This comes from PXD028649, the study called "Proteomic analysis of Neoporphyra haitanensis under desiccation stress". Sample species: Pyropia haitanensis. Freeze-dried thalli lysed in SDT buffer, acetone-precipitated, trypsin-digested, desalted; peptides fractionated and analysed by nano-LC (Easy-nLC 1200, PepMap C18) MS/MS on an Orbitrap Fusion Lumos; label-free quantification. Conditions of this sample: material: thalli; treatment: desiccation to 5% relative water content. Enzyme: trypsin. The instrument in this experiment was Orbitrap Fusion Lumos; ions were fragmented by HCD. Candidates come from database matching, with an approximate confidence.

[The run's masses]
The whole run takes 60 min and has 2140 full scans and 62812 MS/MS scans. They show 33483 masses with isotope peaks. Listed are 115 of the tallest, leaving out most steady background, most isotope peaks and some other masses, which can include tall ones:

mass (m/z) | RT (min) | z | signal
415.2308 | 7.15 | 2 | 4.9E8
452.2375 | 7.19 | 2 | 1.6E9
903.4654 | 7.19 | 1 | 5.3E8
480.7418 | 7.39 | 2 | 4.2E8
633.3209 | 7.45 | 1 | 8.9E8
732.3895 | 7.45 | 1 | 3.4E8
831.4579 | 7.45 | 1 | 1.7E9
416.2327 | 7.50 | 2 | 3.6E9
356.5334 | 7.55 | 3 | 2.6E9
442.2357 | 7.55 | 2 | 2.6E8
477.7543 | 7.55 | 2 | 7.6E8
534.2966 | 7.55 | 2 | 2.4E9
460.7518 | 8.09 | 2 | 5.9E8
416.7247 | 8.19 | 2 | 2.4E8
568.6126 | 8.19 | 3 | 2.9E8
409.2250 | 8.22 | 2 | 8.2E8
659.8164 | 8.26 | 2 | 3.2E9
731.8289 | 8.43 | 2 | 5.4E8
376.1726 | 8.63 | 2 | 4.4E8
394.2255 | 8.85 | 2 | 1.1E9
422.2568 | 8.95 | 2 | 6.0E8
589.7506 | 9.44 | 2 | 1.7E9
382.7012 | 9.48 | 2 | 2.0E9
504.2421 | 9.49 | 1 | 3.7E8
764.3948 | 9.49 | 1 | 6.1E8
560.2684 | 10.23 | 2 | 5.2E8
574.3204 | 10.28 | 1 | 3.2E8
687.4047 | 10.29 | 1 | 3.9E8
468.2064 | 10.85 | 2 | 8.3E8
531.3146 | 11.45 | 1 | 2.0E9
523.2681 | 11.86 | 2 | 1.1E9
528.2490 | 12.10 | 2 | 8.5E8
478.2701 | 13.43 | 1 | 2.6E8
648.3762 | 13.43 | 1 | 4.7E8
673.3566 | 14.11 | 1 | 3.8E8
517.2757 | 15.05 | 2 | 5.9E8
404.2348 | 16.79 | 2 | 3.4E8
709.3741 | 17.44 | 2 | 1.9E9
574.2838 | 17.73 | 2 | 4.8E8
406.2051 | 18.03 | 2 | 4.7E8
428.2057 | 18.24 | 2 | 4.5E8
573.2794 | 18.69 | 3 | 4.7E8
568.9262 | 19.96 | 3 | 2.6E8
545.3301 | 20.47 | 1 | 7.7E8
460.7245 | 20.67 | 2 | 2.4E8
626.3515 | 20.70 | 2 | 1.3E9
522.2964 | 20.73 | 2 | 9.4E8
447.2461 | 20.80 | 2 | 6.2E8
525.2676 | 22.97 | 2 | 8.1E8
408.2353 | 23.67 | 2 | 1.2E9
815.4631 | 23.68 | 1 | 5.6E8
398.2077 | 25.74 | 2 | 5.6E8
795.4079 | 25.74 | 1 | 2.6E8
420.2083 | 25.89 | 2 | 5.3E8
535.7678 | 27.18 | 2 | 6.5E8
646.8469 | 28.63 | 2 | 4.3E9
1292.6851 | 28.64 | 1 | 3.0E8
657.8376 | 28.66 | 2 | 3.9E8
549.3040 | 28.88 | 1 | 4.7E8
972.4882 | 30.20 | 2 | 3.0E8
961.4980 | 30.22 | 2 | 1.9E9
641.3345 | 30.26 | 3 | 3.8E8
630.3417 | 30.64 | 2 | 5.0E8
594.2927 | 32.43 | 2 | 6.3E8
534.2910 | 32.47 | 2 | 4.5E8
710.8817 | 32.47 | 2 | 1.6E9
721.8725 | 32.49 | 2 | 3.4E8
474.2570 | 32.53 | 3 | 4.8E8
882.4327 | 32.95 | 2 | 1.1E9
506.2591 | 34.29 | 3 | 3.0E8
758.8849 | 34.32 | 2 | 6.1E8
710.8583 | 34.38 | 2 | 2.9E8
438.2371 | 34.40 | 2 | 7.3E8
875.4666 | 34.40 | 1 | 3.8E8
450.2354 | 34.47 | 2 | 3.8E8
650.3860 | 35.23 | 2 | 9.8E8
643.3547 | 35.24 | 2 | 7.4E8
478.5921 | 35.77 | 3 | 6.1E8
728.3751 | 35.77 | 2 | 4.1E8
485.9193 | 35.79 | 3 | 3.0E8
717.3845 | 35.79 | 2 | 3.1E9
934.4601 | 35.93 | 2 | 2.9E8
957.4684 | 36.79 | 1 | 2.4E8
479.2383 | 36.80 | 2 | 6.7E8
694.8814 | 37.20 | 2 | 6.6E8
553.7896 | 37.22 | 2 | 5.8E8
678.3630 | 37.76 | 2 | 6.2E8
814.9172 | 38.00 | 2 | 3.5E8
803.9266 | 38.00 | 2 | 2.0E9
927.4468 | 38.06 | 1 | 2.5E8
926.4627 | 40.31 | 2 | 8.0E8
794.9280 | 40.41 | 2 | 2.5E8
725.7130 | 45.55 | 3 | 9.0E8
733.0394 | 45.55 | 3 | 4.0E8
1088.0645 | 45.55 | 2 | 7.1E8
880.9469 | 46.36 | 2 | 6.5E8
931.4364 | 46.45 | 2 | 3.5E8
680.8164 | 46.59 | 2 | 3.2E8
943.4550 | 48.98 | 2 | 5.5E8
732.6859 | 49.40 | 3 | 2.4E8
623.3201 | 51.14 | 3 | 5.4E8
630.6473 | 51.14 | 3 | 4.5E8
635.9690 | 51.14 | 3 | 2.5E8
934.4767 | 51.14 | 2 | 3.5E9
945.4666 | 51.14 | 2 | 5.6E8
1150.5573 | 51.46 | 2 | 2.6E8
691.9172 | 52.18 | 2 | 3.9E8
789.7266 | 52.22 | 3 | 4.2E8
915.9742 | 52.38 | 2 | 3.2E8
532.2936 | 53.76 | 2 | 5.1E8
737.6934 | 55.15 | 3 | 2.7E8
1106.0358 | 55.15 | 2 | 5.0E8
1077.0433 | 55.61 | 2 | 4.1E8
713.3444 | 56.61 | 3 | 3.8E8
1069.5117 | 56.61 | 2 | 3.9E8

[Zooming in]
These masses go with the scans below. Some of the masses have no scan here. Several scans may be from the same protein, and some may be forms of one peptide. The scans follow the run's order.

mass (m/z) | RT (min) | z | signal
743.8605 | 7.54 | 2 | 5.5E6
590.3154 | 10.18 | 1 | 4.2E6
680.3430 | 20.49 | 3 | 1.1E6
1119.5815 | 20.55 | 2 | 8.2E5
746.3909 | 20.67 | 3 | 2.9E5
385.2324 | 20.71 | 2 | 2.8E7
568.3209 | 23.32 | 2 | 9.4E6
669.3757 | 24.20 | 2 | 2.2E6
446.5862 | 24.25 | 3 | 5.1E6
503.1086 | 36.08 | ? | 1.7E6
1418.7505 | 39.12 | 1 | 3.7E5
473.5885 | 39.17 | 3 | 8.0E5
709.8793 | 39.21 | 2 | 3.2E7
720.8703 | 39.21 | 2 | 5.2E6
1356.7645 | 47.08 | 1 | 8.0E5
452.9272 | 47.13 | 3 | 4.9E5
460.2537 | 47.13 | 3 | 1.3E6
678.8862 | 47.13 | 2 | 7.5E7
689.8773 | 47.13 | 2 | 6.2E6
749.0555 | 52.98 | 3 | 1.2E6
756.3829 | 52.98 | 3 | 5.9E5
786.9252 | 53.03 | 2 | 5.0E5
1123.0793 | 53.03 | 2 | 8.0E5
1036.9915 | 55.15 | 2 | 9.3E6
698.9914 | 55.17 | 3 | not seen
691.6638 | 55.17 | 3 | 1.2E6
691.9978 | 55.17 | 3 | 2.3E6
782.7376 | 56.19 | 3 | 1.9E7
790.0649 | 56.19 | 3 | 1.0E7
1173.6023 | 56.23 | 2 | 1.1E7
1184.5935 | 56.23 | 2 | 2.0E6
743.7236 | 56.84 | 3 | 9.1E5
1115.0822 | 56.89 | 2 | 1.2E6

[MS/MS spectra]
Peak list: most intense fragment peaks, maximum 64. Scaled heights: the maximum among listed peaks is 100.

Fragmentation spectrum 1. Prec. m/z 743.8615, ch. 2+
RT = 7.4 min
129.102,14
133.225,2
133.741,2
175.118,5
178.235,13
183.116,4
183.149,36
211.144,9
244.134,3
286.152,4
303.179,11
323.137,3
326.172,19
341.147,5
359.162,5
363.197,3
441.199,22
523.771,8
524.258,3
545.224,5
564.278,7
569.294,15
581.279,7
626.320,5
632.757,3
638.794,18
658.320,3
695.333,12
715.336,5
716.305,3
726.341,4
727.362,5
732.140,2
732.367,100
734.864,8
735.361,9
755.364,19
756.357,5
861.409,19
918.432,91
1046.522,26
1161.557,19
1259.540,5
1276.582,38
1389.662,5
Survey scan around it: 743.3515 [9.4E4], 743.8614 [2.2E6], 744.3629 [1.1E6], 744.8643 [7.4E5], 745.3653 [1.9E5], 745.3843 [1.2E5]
Peaks accounted for: {"175.118": "y_1 +R", "363.197": "y_3 +ST", "564.278": "y_5 +SN", "732.367": "y_7 +PA", "861.409": "y_8 +E", "918.432": "y_9 +G", "1046.522": "y_10 +K", "523.771": "y_10(2+)", "1161.557": "y_11 +D", "581.279": "y_11(2+)", "1276.582": "y_12 +D", "638.794": "y_12(2+)", "1389.662": "y_13 +I", "695.333": "y_13(2+)", "211.144": "b_2 +PI", "326.172": "b_3 +D", "441.199": "b_4 +D", "569.294": "b_5 +K", "626.320": "b_6 +G", "755.364": "b_7 +E", "715.336": "y_7-17", "1259.540": "y_12-17", "183.149": "a_2", "727.362": "a_7", "734.864": "p-18(2+)", "735.361": "p-17(2+)"}
Candidate: PIDDKGEPASNSTR
Conf.: 0.99

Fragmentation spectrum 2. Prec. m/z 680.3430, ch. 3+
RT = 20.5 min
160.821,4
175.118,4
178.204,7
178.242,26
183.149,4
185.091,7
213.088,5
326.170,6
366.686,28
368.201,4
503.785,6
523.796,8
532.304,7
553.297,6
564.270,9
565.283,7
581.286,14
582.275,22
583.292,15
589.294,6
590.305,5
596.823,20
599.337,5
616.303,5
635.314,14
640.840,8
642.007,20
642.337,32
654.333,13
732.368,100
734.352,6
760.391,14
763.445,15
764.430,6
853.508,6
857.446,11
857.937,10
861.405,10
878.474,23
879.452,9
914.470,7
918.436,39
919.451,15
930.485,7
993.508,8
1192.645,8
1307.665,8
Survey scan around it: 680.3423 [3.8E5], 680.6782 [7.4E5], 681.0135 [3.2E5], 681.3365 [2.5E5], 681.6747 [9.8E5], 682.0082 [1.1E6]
Relative to scan 1, the neutral mass is about 552.30 Da heavier. The peaks in common include scan 1's y_1, y_5, y_7, y_8, y_9 and y_11(2+). Shifted by that mass: that scan's b_2 to 763.445 (b_7 here), b_3 to 878.474 (b_8 here), b_4 to 993.508 (b_9 here), b_7 to 1307.665 (b_12 here).
Peaks accounted for: {"175.118": "y_1 +R", "564.270": "y_5", "635.314": "y_6 +A", "732.368": "y_7 +P", "366.686": "y_7(2+)", "861.405": "y_8 +E", "918.436": "y_9 +G", "581.286": "y_11(2+) +DK", "857.446": "y_16(2+)", "642.007": "y_18(3+) +PL", "213.088": "b_2 +DP", "326.170": "b_3 +L", "763.445": "b_7", "878.474": "b_8 +D", "993.508": "b_9 +D", "1307.665": "b_12 +KGE", "654.333": "b_12(2+)", "185.091": "a_2", "642.337": "y_18(3+) iso1"}
Candidate: DPLARPIDDKGEPASNSTR
Conf.: 0.99

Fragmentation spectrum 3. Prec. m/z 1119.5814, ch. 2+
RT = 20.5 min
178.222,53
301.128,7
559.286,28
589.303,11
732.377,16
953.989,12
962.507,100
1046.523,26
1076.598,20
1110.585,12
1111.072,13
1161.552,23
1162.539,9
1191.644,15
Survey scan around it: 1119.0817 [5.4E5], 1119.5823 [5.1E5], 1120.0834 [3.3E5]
Peaks accounted for: {"732.377": "y_7", "1046.523": "y_10 +KGE", "1161.552": "y_11 +D", "962.507": "y_18(2+)", "1076.598": "b_10", "1191.644": "b_11 +D", "953.989": "y_18-17(2+)", "1110.585": "p-17(2+)"}
Candidate: VVDPLARPIDDKGEPASNSTR with an M+1 precursor
Conf.: 0.60

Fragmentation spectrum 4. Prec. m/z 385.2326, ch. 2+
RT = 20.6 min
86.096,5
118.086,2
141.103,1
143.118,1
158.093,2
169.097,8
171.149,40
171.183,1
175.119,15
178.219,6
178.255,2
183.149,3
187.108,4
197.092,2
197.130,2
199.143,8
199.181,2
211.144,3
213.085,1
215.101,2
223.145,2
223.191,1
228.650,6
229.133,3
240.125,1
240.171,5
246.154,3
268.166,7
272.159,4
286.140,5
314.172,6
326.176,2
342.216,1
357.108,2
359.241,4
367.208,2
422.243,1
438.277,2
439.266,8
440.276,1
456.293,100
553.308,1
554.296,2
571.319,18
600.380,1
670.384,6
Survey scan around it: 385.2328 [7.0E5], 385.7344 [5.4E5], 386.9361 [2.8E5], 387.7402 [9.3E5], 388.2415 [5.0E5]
Peaks accounted for: {"175.119": "y_1 +R", "246.154": "y_2 +A", "359.241": "y_3 +L", "456.293": "y_4 +P", "228.650": "y_4(2+)", "571.319": "y_5 +D", "670.384": "y_6 +V", "199.143": "b_2 +VV", "314.172": "b_3 +D", "158.093": "y_1-17", "229.133": "y_2-17", "342.216": "y_3-17", "439.266": "y_4-17", "553.308": "y_5-18", "554.296": "y_5-17", "171.149": "a_2", "183.149": "int PL-28", "187.108": "int VD-28", "211.144": "int PL", "213.085": "int DP", "215.101": "int VD", "86.096": "imm L/I"}
Candidate: VVDPLAR
Conf.: 0.99

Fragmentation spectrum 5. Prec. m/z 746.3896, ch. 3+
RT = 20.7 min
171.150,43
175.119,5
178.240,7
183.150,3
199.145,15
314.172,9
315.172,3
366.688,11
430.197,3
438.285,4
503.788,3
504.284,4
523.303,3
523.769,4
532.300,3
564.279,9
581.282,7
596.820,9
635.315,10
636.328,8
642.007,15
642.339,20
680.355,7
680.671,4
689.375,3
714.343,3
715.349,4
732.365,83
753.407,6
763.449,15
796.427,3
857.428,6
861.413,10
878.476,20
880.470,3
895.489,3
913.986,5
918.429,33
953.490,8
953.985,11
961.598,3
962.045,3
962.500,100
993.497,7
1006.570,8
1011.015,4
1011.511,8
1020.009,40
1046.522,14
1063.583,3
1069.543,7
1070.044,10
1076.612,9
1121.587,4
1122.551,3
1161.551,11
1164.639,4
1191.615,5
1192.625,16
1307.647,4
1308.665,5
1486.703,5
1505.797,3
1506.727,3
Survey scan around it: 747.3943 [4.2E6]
Compared with scan 2, the neutral mass is about 198.14 Da heavier. The peaks in common include scan 2's y_5, y_6, y_7, y_7(2+), y_8, y_9, y_11(2+) and y_16(2+). Moved by the same mass, divided by the ion's charge: scan 2's b_7 to 961.598 (b_9 here), b_8 to 1076.612 (b_10 here), b_12 to 1505.797 (b_14 here), b_12(2+) to 753.407 (b_14(2+) here).
Peaks accounted for: {"175.119": "y_1 +R", "564.279": "y_5", "635.315": "y_6 +A", "732.365": "y_7 +P", "366.688": "y_7(2+)", "861.413": "y_8 +E", "918.429": "y_9 +G", "1046.522": "y_10 +K", "523.769": "y_10(2+)", "1161.551": "y_11 +D", "581.282": "y_11(2+)", "1486.703": "y_14 +PID", "857.428": "y_16(2+) +AR", "913.986": "y_17(2+) +L", "962.500": "y_18(2+) +P", "1020.009": "y_19(2+) +D", "1069.543": "y_20(2+) +V", "199.145": "b_2 +VV", "314.172": "b_3 +D", "961.598": "b_9", "1076.612": "b_10 +D", "1191.615": "b_11 +D", "1505.797": "b_14 +KGE", "753.407": "b_14(2+)", "714.343": "y_7-18", "715.349": "y_7-17", "953.490": "y_18-18(2+)", "953.985": "y_18-17(2+)", "1011.015": "y_19-18(2+)", "1011.511": "y_19-17(2+)", "680.355": "b_13-17(2+)", "171.150": "a_2", "430.197": "int DKGE", "438.285": "int PLAR", "1070.044": "y_20(2+) iso1"}
Candidate: VVDPLARPIDDKGEPASNSTR
Conf.: 0.99

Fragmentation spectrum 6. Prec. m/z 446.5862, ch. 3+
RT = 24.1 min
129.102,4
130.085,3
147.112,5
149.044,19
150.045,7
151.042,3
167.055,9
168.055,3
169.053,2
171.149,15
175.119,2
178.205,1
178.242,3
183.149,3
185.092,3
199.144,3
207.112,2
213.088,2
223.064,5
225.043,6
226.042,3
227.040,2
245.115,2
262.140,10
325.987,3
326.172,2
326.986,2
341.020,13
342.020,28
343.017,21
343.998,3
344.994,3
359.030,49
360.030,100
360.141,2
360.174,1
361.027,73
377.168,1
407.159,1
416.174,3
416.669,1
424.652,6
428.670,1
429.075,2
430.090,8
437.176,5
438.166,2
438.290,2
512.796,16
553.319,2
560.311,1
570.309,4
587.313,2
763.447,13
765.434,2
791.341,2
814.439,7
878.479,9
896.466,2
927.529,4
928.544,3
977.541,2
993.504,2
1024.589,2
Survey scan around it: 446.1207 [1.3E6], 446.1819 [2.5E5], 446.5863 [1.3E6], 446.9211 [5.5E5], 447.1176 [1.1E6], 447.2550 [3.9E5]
Compared with scan 4, the neutral mass is about 568.29 Da heavier. The peaks in common include scan 4's b_2. Moved by the same mass, divided by the ion's charge: that scan's y_2 to 814.439 (y_7 here), y_3 to 927.529 (y_8 here), y_4 to 1024.589 (y_9 here), y_4(2+) to 512.796 (y_9(2+) here).
Peaks accounted for: {"147.112": "y_1 +K", "262.140": "y_2 +D", "377.168": "y_3 +D", "587.313": "y_5 +PI", "814.439": "y_7 +AR", "927.529": "y_8 +L", "1024.589": "y_9 +P", "512.796": "y_9(2+)", "570.309": "y_10(2+) +D", "199.144": "b_2 +VV", "129.102": "y_1-18", "130.085": "y_1-17", "245.115": "y_2-17", "360.141": "y_3-17", "171.149": "a_2"}
Candidate: VVDPLARPIDDK
Conf.: 0.90

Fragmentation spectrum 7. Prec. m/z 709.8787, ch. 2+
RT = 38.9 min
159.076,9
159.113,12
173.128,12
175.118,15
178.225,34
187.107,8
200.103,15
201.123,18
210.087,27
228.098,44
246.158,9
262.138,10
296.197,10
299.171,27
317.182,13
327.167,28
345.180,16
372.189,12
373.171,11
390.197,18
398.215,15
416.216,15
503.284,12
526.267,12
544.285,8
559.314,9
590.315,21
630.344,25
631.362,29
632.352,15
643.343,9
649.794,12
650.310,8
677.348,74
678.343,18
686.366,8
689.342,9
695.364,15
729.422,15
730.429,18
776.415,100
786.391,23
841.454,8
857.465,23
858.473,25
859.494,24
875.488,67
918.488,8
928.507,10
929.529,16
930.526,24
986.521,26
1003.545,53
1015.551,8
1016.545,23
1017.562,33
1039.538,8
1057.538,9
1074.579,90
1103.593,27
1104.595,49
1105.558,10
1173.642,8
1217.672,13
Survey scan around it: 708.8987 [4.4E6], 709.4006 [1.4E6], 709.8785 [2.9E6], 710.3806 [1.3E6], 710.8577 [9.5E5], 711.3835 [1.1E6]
Peaks accounted for: {"262.138": "y_2 +DK", "390.197": "y_3 +Q", "503.284": "y_4 +L", "590.315": "y_5 +S", "677.348": "y_6 +S", "776.415": "y_7 +V", "875.488": "y_8 +V", "1003.545": "y_9 +Q", "1074.579": "y_10 +A", "1173.642": "y_11 +V", "159.076": "b_2 +AS", "345.180": "b_4 +SV", "416.216": "b_5 +A", "643.343": "b_7 +QV", "372.189": "y_3-18", "373.171": "y_3-17", "857.465": "y_8-18", "986.521": "y_9-17", "1057.538": "y_10-17", "228.098": "b_3-18", "327.167": "b_4-18", "526.267": "b_6-18", "317.182": "a_4", "159.113": "int SV-28", "173.128": "int SL-28", "187.107": "int SV", "200.103": "int AQ", "201.123": "int SL", "299.171": "int VAQ", "858.473": "y_8-18 iso1"}
Candidate: ASSVAQVVSSLQDK
Conf.: 0.99

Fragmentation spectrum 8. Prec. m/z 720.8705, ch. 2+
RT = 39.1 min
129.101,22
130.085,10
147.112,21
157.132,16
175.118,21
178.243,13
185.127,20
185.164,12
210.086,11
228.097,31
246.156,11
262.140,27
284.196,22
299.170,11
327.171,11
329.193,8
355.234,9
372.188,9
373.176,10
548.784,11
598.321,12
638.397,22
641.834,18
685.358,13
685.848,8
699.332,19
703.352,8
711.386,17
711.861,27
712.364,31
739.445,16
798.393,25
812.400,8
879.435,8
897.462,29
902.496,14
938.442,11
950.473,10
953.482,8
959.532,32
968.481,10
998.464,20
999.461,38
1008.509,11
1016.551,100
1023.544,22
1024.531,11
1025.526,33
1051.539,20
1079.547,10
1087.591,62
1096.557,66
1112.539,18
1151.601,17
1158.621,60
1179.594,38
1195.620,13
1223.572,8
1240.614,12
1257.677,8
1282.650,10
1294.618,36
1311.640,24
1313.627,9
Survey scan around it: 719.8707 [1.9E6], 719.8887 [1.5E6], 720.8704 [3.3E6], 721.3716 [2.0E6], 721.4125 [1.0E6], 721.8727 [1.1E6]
Peaks accounted for: -
Candidate: none found

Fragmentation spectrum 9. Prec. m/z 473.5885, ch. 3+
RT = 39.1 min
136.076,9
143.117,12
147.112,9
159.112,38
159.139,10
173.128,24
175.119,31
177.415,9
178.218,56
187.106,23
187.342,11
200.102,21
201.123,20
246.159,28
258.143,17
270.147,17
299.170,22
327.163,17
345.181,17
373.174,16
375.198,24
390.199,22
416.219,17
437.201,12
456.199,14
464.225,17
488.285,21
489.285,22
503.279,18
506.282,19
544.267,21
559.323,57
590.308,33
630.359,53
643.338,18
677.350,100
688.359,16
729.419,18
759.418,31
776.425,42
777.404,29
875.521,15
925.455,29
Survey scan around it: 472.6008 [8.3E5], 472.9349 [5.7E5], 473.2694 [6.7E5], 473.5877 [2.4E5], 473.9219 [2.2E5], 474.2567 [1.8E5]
Same neutral mass as scan 7, at another charge and at about the same time. Recurring here: scan 7's b_4, b_5, b_7, y_3, y_4, y_5, y_6 and y_7.
Peaks accounted for: {"147.112": "y_1 +K", "390.199": "y_3 +QD", "503.279": "y_4 +L", "590.308": "y_5 +S", "677.350": "y_6 +S", "776.425": "y_7 +V", "345.181": "b_4", "416.219": "b_5 +A", "544.267": "b_6 +Q", "643.338": "b_7 +V", "373.174": "y_3-17", "327.163": "b_4-18", "258.143": "int SVA", "299.170": "int VAQ"}
Candidate: ASSVAQVVSSLQDK
Conf.: 0.99

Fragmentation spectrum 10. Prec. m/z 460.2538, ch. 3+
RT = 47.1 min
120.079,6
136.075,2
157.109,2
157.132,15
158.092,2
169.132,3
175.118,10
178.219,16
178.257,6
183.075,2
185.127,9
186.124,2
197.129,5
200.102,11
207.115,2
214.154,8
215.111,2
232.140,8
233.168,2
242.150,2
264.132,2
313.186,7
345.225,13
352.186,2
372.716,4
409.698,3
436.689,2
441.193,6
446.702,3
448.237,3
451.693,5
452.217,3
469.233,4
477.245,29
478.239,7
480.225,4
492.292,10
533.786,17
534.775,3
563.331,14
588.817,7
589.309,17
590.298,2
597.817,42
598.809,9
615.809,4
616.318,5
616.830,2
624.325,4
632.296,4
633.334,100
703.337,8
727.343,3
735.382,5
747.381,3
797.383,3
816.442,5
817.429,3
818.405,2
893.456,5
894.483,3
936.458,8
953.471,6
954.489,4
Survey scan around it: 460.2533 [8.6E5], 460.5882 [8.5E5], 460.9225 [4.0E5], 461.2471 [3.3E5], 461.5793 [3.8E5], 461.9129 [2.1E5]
Peaks accounted for: {"175.118": "y_1 +R", "232.140": "y_2 +G", "345.225": "y_3 +L", "492.292": "y_4 +F", "563.331": "y_5 +A", "953.471": "y_9", "477.245": "y_9(2+)", "533.786": "y_10(2+) +I", "597.817": "y_11(2+) +Q", "633.334": "y_12(2+) +A", "185.127": "b_2 +IA", "313.186": "b_3 +Q", "157.109": "y_1-18", "158.092": "y_1-17", "215.111": "y_2-17", "936.458": "y_9-17", "588.817": "y_11-18(2+)", "589.309": "y_11-17(2+)", "624.325": "y_12-18(2+)", "157.132": "a_2", "169.132": "int PV-28", "197.129": "int PV", "200.102": "int AQ", "214.154": "int QI-28", "242.150": "int QI", "120.079": "imm F"}
Candidate: IAQIPVGDAFLGR plus a sodium ion in place of a proton (+21.982 Da), site not determined
Conf.: 0.90

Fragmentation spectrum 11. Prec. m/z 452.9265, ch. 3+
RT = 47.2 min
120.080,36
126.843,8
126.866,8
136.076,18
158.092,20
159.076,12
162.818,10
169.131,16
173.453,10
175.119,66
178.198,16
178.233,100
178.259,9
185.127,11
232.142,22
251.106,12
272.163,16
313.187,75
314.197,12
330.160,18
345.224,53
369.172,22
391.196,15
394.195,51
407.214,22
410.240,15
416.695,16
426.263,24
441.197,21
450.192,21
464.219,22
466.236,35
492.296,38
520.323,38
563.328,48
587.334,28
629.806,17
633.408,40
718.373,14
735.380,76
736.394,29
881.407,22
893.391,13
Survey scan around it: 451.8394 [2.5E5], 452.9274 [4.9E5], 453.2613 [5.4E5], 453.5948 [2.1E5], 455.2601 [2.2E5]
Against scan 10, the neutral mass is about 21.98 Da lighter. Recurring here: scan 10's b_2, b_3, y_1, y_2, y_3, y_4 and y_5.
Peaks accounted for: {"175.119": "y_1 +R", "232.142": "y_2 +G", "345.224": "y_3 +L", "492.296": "y_4 +F", "563.328": "y_5 +A", "735.380": "y_7 +GD", "185.127": "b_2 +IA", "313.187": "b_3 +Q", "426.263": "b_4 +I", "158.092": "y_1-17", "410.240": "int AQIP", "120.080": "imm F"}
Candidate: IAQIPVGDAFLGR
Conf.: 0.99

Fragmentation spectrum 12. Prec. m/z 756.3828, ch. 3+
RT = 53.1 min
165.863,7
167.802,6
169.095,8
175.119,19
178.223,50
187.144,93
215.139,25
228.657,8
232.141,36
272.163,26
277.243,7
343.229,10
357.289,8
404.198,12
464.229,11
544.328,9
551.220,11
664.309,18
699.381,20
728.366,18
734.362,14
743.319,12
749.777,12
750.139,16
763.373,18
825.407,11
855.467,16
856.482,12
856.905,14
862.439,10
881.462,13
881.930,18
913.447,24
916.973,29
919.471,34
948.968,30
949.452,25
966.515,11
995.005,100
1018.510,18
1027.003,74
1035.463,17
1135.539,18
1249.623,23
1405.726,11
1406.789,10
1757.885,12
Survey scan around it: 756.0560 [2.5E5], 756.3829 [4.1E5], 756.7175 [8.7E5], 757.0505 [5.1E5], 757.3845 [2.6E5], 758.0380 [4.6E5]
Peaks accounted for: {"175.119": "y_1 +R", "232.141": "y_2 +G", "551.220": "y_5 +M(+15.99)GD", "664.309": "y_6 +L", "763.373": "y_7 +V", "862.439": "y_8 +V", "919.471": "y_9 +G", "856.905": "y_16(2+)", "913.447": "y_17(2+) +L", "948.968": "y_18(2+) +A", "1027.003": "y_20(2+) +GV", "215.139": "b_2 +TI", "272.163": "b_3 +G", "1135.539": "b_11", "1249.623": "b_12 +N", "699.381": "y_7-64", "855.467": "y_9-64", "995.005": "y_20-64(2+)", "1018.510": "y_20-17(2+)", "187.144": "a_2"}
Candidate: TIGVALNLESDNVGVVLM(+15.99)GDGR with a sodium ion in place of a proton (+21.982 Da); the site is not settled
Conf.: 0.90

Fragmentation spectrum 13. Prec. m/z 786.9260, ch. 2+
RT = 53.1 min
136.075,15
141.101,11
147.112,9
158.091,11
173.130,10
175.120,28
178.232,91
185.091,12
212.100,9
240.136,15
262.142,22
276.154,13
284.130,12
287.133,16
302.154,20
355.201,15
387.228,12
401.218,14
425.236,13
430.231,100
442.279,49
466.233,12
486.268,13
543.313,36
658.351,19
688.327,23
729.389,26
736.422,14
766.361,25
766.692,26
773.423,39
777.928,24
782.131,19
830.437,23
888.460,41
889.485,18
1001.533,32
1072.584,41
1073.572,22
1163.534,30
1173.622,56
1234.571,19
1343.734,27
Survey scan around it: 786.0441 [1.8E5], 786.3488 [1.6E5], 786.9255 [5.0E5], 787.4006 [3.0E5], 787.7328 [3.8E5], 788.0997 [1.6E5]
Peaks accounted for: {"175.120": "y_1 +R", "442.279": "y_4 +PIG", "773.423": "y_7 +SMI", "387.228": "y_7(2+)", "888.460": "y_8 +D", "1001.533": "y_9 +I", "1072.584": "y_10 +A", "1173.622": "y_11 +T", "1343.734": "y_13 +GI", "287.133": "b_3 +QTG", "158.091": "y_1-17", "212.100": "b_2-18", "777.928": "p-18(2+)"}
Candidate: QTGITAIDSMIPIGR
Conf.: 0.99

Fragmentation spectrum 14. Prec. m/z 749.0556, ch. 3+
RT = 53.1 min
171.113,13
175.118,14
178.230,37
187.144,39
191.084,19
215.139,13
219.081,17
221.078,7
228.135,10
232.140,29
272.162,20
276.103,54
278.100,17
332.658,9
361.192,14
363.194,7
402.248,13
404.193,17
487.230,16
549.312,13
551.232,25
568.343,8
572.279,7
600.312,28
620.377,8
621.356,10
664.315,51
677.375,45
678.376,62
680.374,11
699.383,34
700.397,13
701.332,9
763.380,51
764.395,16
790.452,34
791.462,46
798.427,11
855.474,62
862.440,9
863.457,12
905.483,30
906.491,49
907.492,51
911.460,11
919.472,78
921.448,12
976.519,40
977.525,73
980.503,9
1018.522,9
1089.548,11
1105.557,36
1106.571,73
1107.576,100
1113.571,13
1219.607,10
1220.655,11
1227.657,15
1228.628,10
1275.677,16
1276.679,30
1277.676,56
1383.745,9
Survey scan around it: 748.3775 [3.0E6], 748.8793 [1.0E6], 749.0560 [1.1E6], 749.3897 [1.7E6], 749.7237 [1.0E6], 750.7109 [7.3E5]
Against scan 12, the neutral mass is about 21.98 Da lighter. Recurring here: that scan's b_3, y_1, y_2, y_5, y_6, y_7, y_8 and y_9. Moved by the same mass: scan 12's b_11 to 1113.571.
Peaks accounted for: {"175.118": "y_1 +R", "232.140": "y_2 +G", "404.193": "y_4 +GD", "551.232": "y_5 +M(+15.99)", "664.315": "y_6 +L", "332.658": "y_6(2+)", "763.380": "y_7 +V", "862.440": "y_8 +V", "919.472": "y_9 +G", "1018.522": "y_10 +V", "215.139": "b_2 +TI", "272.162": "b_3 +G", "1113.571": "b_11", "487.230": "y_5-64", "600.312": "y_6-64", "699.383": "y_7-64", "855.474": "y_9-64", "187.144": "a_2", "228.135": "int GVA"}
Candidate: TIGVALNLESDNVGVVLM(+15.99)GDGR
Conf.: 0.99

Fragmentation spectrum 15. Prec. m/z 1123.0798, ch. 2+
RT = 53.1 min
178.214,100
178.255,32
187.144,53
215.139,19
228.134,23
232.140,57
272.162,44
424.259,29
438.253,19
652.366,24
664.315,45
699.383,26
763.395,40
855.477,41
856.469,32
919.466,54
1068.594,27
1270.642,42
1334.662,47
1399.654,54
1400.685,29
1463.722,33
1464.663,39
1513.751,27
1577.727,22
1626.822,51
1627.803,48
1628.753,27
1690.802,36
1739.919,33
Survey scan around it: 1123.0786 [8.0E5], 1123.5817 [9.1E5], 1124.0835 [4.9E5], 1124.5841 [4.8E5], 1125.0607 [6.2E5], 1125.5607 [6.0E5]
The same neutral mass as scan 14, at another charge and at about the same time. Shared peaks include scan 14's b_2, b_3, y_2, y_6 and y_9.
Peaks accounted for: {"232.140": "y_2 +GR", "664.315": "y_6", "919.466": "y_9 +GVV", "1334.662": "y_13", "1690.802": "y_16 +NLE", "215.139": "b_2 +TI", "272.162": "b_3 +G", "699.383": "y_7-64", "1270.642": "y_13-64", "424.259": "b_5-18", "652.366": "b_7-17", "187.144": "a_2", "228.134": "int GVA"}
Candidate: TIGVALNLESDNVGVVLM(+15.99)GDGR
Conf.: 0.90

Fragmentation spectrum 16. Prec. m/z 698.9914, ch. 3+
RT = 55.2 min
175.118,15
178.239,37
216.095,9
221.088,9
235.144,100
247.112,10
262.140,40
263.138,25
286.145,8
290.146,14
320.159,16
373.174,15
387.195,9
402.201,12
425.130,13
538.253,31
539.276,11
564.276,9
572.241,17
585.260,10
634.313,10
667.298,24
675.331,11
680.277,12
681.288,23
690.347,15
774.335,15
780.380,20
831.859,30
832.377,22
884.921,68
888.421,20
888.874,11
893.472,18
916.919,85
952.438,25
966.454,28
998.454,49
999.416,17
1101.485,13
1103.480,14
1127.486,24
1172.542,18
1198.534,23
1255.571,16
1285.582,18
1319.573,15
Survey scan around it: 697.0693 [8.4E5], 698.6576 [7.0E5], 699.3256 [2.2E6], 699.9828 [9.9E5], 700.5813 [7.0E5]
Peaks accounted for: {"262.140": "y_2 +DK", "538.253": "y_4 +FE", "667.298": "y_5 +E", "780.380": "y_6 +L", "893.472": "y_7 +L", "1172.542": "y_10 +AGE(+21.98)", "1319.573": "y_11 +M(+15.99)", "774.335": "y_13(2+) +EV", "831.859": "y_14(2+) +D", "888.421": "y_15(2+) +L", "916.919": "y_16(2+) +G", "998.454": "y_17(2+) +Y", "263.138": "b_2 +VY", "320.159": "b_3 +G", "373.174": "y_3-18", "884.921": "y_16-64(2+)", "966.454": "y_17-64(2+)", "235.144": "a_2", "247.112": "int VM(+15.99)"}
Candidate: VYGLDEVM(+15.99)AGELLEFEDK and a sodium ion in place of a proton (+21.982 Da), position not fixed by the fragments
Conf.: 0.90

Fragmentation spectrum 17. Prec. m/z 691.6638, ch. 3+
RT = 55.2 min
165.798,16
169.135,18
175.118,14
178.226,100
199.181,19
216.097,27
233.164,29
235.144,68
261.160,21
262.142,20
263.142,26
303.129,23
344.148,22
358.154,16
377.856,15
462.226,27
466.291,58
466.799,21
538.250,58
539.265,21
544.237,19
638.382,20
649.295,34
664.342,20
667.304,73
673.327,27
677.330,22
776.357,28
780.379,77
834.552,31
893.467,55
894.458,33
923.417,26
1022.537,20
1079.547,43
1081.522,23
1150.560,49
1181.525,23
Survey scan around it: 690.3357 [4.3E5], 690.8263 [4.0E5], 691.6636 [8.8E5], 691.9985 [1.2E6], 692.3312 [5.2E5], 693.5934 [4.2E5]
Against scan 16, this peptide measures about 21.98 Da lighter. Shared peaks include that scan's b_2, y_2, y_4, y_5, y_6 and y_7. Shifted by that mass: that scan's y_10 to 1150.560.
Peaks accounted for: {"262.142": "y_2 +DK", "538.250": "y_4 +FE", "667.304": "y_5 +E", "780.379": "y_6 +L", "893.467": "y_7 +L", "1079.547": "y_9 +GE", "1150.560": "y_10 +A", "649.295": "y_11(2+) +M(+15.99)", "263.142": "b_2 +VY", "923.417": "b_8", "235.144": "a_2", "344.148": "int DEV"}
Candidate: VYGLDEVM(+15.99)AGELLEFEDK
Conf.: 0.99

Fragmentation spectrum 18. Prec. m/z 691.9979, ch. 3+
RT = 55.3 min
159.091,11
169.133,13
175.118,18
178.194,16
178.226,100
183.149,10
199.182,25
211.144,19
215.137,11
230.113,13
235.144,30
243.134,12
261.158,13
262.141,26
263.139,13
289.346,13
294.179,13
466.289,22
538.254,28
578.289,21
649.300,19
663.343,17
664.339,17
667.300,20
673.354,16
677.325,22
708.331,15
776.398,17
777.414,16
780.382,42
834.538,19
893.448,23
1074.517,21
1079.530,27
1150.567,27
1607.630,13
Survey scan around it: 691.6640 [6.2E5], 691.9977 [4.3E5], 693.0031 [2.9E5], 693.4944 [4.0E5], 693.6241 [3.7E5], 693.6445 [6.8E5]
Peaks accounted for: {"262.141": "y_2 +DK", "538.254": "y_4 +FE", "667.300": "y_5 +E", "780.382": "y_6 +L", "893.448": "y_7 +L", "1079.530": "y_9 +GE", "1150.567": "y_10 +A", "649.300": "y_11(2+) +M(+15.99)", "263.139": "b_2 +VY", "677.325": "b_6", "235.144": "a_2"}
Candidate: VYGLDEVM(+15.99)AGELLEFEDK with an M+1 precursor
Conf.: 0.99

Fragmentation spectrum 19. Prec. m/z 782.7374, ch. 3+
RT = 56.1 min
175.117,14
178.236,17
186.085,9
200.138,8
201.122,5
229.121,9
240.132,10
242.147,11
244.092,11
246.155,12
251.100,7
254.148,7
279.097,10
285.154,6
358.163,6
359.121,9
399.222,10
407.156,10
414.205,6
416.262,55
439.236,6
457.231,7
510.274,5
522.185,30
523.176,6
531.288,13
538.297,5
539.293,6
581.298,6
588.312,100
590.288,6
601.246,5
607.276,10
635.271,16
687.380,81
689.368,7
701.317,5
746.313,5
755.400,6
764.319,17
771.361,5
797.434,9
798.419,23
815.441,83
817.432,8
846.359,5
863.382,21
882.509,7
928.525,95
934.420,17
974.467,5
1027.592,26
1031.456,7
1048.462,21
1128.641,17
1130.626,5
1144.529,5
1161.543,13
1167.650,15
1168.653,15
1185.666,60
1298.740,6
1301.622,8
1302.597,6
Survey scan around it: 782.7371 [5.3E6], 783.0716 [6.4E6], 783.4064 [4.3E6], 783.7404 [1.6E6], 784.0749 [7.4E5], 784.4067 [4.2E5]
Peaks accounted for: {"175.117": "y_1 +R", "246.155": "y_2 +A", "416.262": "y_4 +GI", "531.288": "y_5 +D", "588.312": "y_6 +G", "687.380": "y_7 +V", "815.441": "y_8 +Q", "928.525": "y_9 +L", "1027.592": "y_10 +V", "1128.641": "y_11 +T", "1185.666": "y_12 +G", "1298.740": "y_13 +I", "279.097": "b_2 +YD", "407.156": "b_3 +Q", "522.185": "b_4 +D", "635.271": "b_5 +I", "764.319": "b_6 +E", "863.382": "b_7 +V", "934.420": "b_8 +A", "1048.462": "b_9 +N", "1161.543": "b_10 +I", "797.434": "y_8-18", "798.419": "y_8-17", "399.222": "y_8-18(2+)", "1167.650": "y_12-18", "846.359": "b_7-17", "1144.529": "b_10-17", "1302.597": "b_12-17", "251.100": "a_2", "607.276": "a_5", "201.122": "int TV", "229.121": "int DI", "244.092": "int DQ", "358.163": "int DIE", "359.121": "int DQD", "457.231": "int DIEV", "1168.653": "y_12-18 iso1"}
Candidate: YDQDIEVANIGTVLQVGDGIAR
Conf.: 0.99

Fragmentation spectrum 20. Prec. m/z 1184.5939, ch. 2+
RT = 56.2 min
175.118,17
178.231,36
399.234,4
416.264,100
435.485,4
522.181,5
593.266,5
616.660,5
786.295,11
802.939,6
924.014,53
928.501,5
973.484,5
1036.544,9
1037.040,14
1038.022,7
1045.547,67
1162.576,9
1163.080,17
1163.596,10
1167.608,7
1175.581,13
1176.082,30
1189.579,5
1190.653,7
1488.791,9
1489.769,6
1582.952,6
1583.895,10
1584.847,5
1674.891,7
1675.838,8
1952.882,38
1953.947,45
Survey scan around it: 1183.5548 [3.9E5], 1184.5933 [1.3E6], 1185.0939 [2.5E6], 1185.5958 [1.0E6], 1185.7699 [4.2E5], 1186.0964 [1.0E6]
Peaks accounted for: -
Candidate: no peptide assigned

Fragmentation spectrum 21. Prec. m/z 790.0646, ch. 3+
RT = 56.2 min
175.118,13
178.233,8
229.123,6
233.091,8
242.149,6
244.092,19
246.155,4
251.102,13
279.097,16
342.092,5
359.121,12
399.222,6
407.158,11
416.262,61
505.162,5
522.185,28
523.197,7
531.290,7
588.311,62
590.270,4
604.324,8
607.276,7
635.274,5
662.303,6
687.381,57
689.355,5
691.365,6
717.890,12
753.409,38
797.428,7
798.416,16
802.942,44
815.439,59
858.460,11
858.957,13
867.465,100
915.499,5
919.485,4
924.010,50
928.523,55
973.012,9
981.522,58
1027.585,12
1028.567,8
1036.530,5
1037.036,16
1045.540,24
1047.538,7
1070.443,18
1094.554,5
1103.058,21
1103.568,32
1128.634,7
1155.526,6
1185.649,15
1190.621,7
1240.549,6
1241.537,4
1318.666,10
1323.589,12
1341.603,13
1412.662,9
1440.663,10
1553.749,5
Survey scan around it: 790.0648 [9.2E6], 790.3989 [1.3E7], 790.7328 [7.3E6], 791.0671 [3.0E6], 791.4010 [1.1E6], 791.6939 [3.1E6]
Peaks accounted for: -
Candidate: unknown

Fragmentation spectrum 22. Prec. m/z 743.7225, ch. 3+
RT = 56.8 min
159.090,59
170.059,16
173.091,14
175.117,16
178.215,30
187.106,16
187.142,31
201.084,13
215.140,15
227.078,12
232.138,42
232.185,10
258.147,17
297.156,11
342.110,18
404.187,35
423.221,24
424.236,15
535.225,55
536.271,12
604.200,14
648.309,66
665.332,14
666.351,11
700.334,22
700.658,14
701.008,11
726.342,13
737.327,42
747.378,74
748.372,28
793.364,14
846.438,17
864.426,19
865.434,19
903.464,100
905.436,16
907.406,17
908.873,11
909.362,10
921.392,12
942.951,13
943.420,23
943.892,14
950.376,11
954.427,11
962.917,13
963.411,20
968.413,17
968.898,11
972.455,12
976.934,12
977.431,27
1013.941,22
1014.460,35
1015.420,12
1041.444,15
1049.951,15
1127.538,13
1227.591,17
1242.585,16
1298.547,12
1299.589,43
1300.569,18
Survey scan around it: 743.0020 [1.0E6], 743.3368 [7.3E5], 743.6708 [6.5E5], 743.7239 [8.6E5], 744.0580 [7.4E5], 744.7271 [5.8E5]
Relative to scan 14, the neutral mass is about 16.00 Da lighter. The peaks in common include scan 14's b_2, y_1, y_2 and y_4. Shifted by that mass: scan 14's y_5 to 535.225, y_6 to 648.309, y_7 to 747.378, y_8 to 846.438, y_9 to 903.464.
Peaks accounted for: {"175.117": "y_1 +R", "232.138": "y_2 +G", "404.187": "y_4 +GD", "535.225": "y_5 +M", "648.309": "y_6 +L", "747.378": "y_7 +V", "846.438": "y_8 +V", "903.464": "y_9 +G", "215.140": "b_2 +TI", "187.142": "a_2"}
Candidate: TIGVALNLESDNVGVVLMGDGR
Conf.: 0.90

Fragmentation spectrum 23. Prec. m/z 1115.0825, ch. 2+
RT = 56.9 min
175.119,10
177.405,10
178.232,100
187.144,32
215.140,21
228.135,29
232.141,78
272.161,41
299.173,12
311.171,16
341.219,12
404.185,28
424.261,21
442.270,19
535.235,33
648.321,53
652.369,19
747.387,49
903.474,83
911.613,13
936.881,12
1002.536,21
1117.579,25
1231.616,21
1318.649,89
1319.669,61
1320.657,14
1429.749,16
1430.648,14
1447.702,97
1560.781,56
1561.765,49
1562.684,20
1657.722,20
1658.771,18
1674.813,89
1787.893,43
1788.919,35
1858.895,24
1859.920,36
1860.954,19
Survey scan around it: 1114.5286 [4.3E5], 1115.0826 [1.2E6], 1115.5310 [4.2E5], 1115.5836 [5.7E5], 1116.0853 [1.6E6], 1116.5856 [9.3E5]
The same neutral mass as scan 22, in a different charge state and at about the same time. Shared peaks include scan 22's b_2, y_1, y_2, y_4, y_5, y_6, y_7 and y_9.
Peaks accounted for: {"175.119": "y_1 +R", "232.141": "y_2 +G", "404.185": "y_4 +GD", "535.235": "y_5 +M", "648.321": "y_6 +L", "747.387": "y_7 +V", "903.474": "y_9 +GV", "1002.536": "y_10 +V", "1231.616": "y_12 +DN", "1318.649": "y_13 +S", "1447.702": "y_14 +E", "1560.781": "y_15 +L", "1674.813": "y_16 +N", "1787.893": "y_17 +L", "215.140": "b_2 +TI", "272.161": "b_3 +G", "442.270": "b_5 +VA", "1430.648": "y_14-17", "424.261": "b_5-18", "652.369": "b_7-17", "187.144": "a_2", "228.135": "int LN", "299.173": "int ALN", "341.219": "int LNL"}
Candidate: TIGVALNLESDNVGVVLMGDGR
Conf.: 0.99

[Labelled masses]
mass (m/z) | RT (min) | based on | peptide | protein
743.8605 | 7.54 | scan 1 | PIDDKGEPASNSTR | atpA
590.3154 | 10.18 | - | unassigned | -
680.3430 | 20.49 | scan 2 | DPLARPIDDKGEPASNSTR | atpA
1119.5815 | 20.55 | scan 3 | VVDPLARPIDDKGEPASNSTR with an M+1 precursor (uncertain) | atpA, if the peptide is right
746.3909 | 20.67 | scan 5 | VVDPLARPIDDKGEPASNSTR | atpA
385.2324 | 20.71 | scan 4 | VVDPLAR | atpA
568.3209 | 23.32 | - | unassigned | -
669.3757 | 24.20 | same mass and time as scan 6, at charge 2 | VVDPLARPIDDK | atpA
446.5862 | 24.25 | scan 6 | VVDPLARPIDDK | atpA
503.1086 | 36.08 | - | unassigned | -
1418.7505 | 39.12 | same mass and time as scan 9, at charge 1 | ASSVAQVVSSLQDK | atpA
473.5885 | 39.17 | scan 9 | ASSVAQVVSSLQDK | atpA
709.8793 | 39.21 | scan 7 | ASSVAQVVSSLQDK | atpA
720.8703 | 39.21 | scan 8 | unassigned | -
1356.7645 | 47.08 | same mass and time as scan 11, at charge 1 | IAQIPVGDAFLGR | atpA
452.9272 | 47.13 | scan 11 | IAQIPVGDAFLGR | atpA
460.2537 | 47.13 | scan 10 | IAQIPVGDAFLGR + a sodium ion in place of a proton (+21.982 Da) (site open) | atpA
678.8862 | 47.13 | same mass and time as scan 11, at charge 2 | IAQIPVGDAFLGR | atpA
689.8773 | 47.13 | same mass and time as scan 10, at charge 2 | IAQIPVGDAFLGR and a sodium ion in place of a proton (+21.982 Da), position not fixed by the fragments | atpA
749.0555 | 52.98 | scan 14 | TIGVALNLESDNVGVVLM(+15.99)GDGR | atpA
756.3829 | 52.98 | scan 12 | TIGVALNLESDNVGVVLM(+15.99)GDGR plus a sodium ion in place of a proton (+21.982 Da), site not determined | atpA
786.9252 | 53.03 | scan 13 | QTGITAIDSMIPIGR | atpA
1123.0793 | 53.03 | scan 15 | TIGVALNLESDNVGVVLM(+15.99)GDGR | atpA
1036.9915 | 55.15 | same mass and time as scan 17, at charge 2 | VYGLDEVM(+15.99)AGELLEFEDK | atpA
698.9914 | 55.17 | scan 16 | VYGLDEVM(+15.99)AGELLEFEDK with a sodium ion in place of a proton (+21.982 Da); the site is not settled | atpA
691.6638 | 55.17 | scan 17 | VYGLDEVM(+15.99)AGELLEFEDK | atpA
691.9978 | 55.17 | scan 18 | VYGLDEVM(+15.99)AGELLEFEDK with an M+1 precursor | atpA
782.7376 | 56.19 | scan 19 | YDQDIEVANIGTVLQVGDGIAR | atpA
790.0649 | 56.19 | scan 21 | unassigned | -
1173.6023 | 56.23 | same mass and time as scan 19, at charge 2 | YDQDIEVANIGTVLQVGDGIAR | atpA
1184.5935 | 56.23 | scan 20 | unassigned | -
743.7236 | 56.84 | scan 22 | TIGVALNLESDNVGVVLMGDGR | atpA
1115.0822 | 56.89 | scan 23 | TIGVALNLESDNVGVVLMGDGR | atpA

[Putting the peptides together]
- Scans 1, 2, 4, 5, 6, 7, 9, 10, 11, 12, 13, 14, 15, 16, 17, 18, 19, 22 and 23: 11 peptides of ATP synthase subunit alpha, chloroplastic (atpA, M9PQN6, Pyropia haitanensis). These scans cover residues 20-81, 95-128, 148-162 and 203-216 of its 504 residues. Scan 3 may belong here too.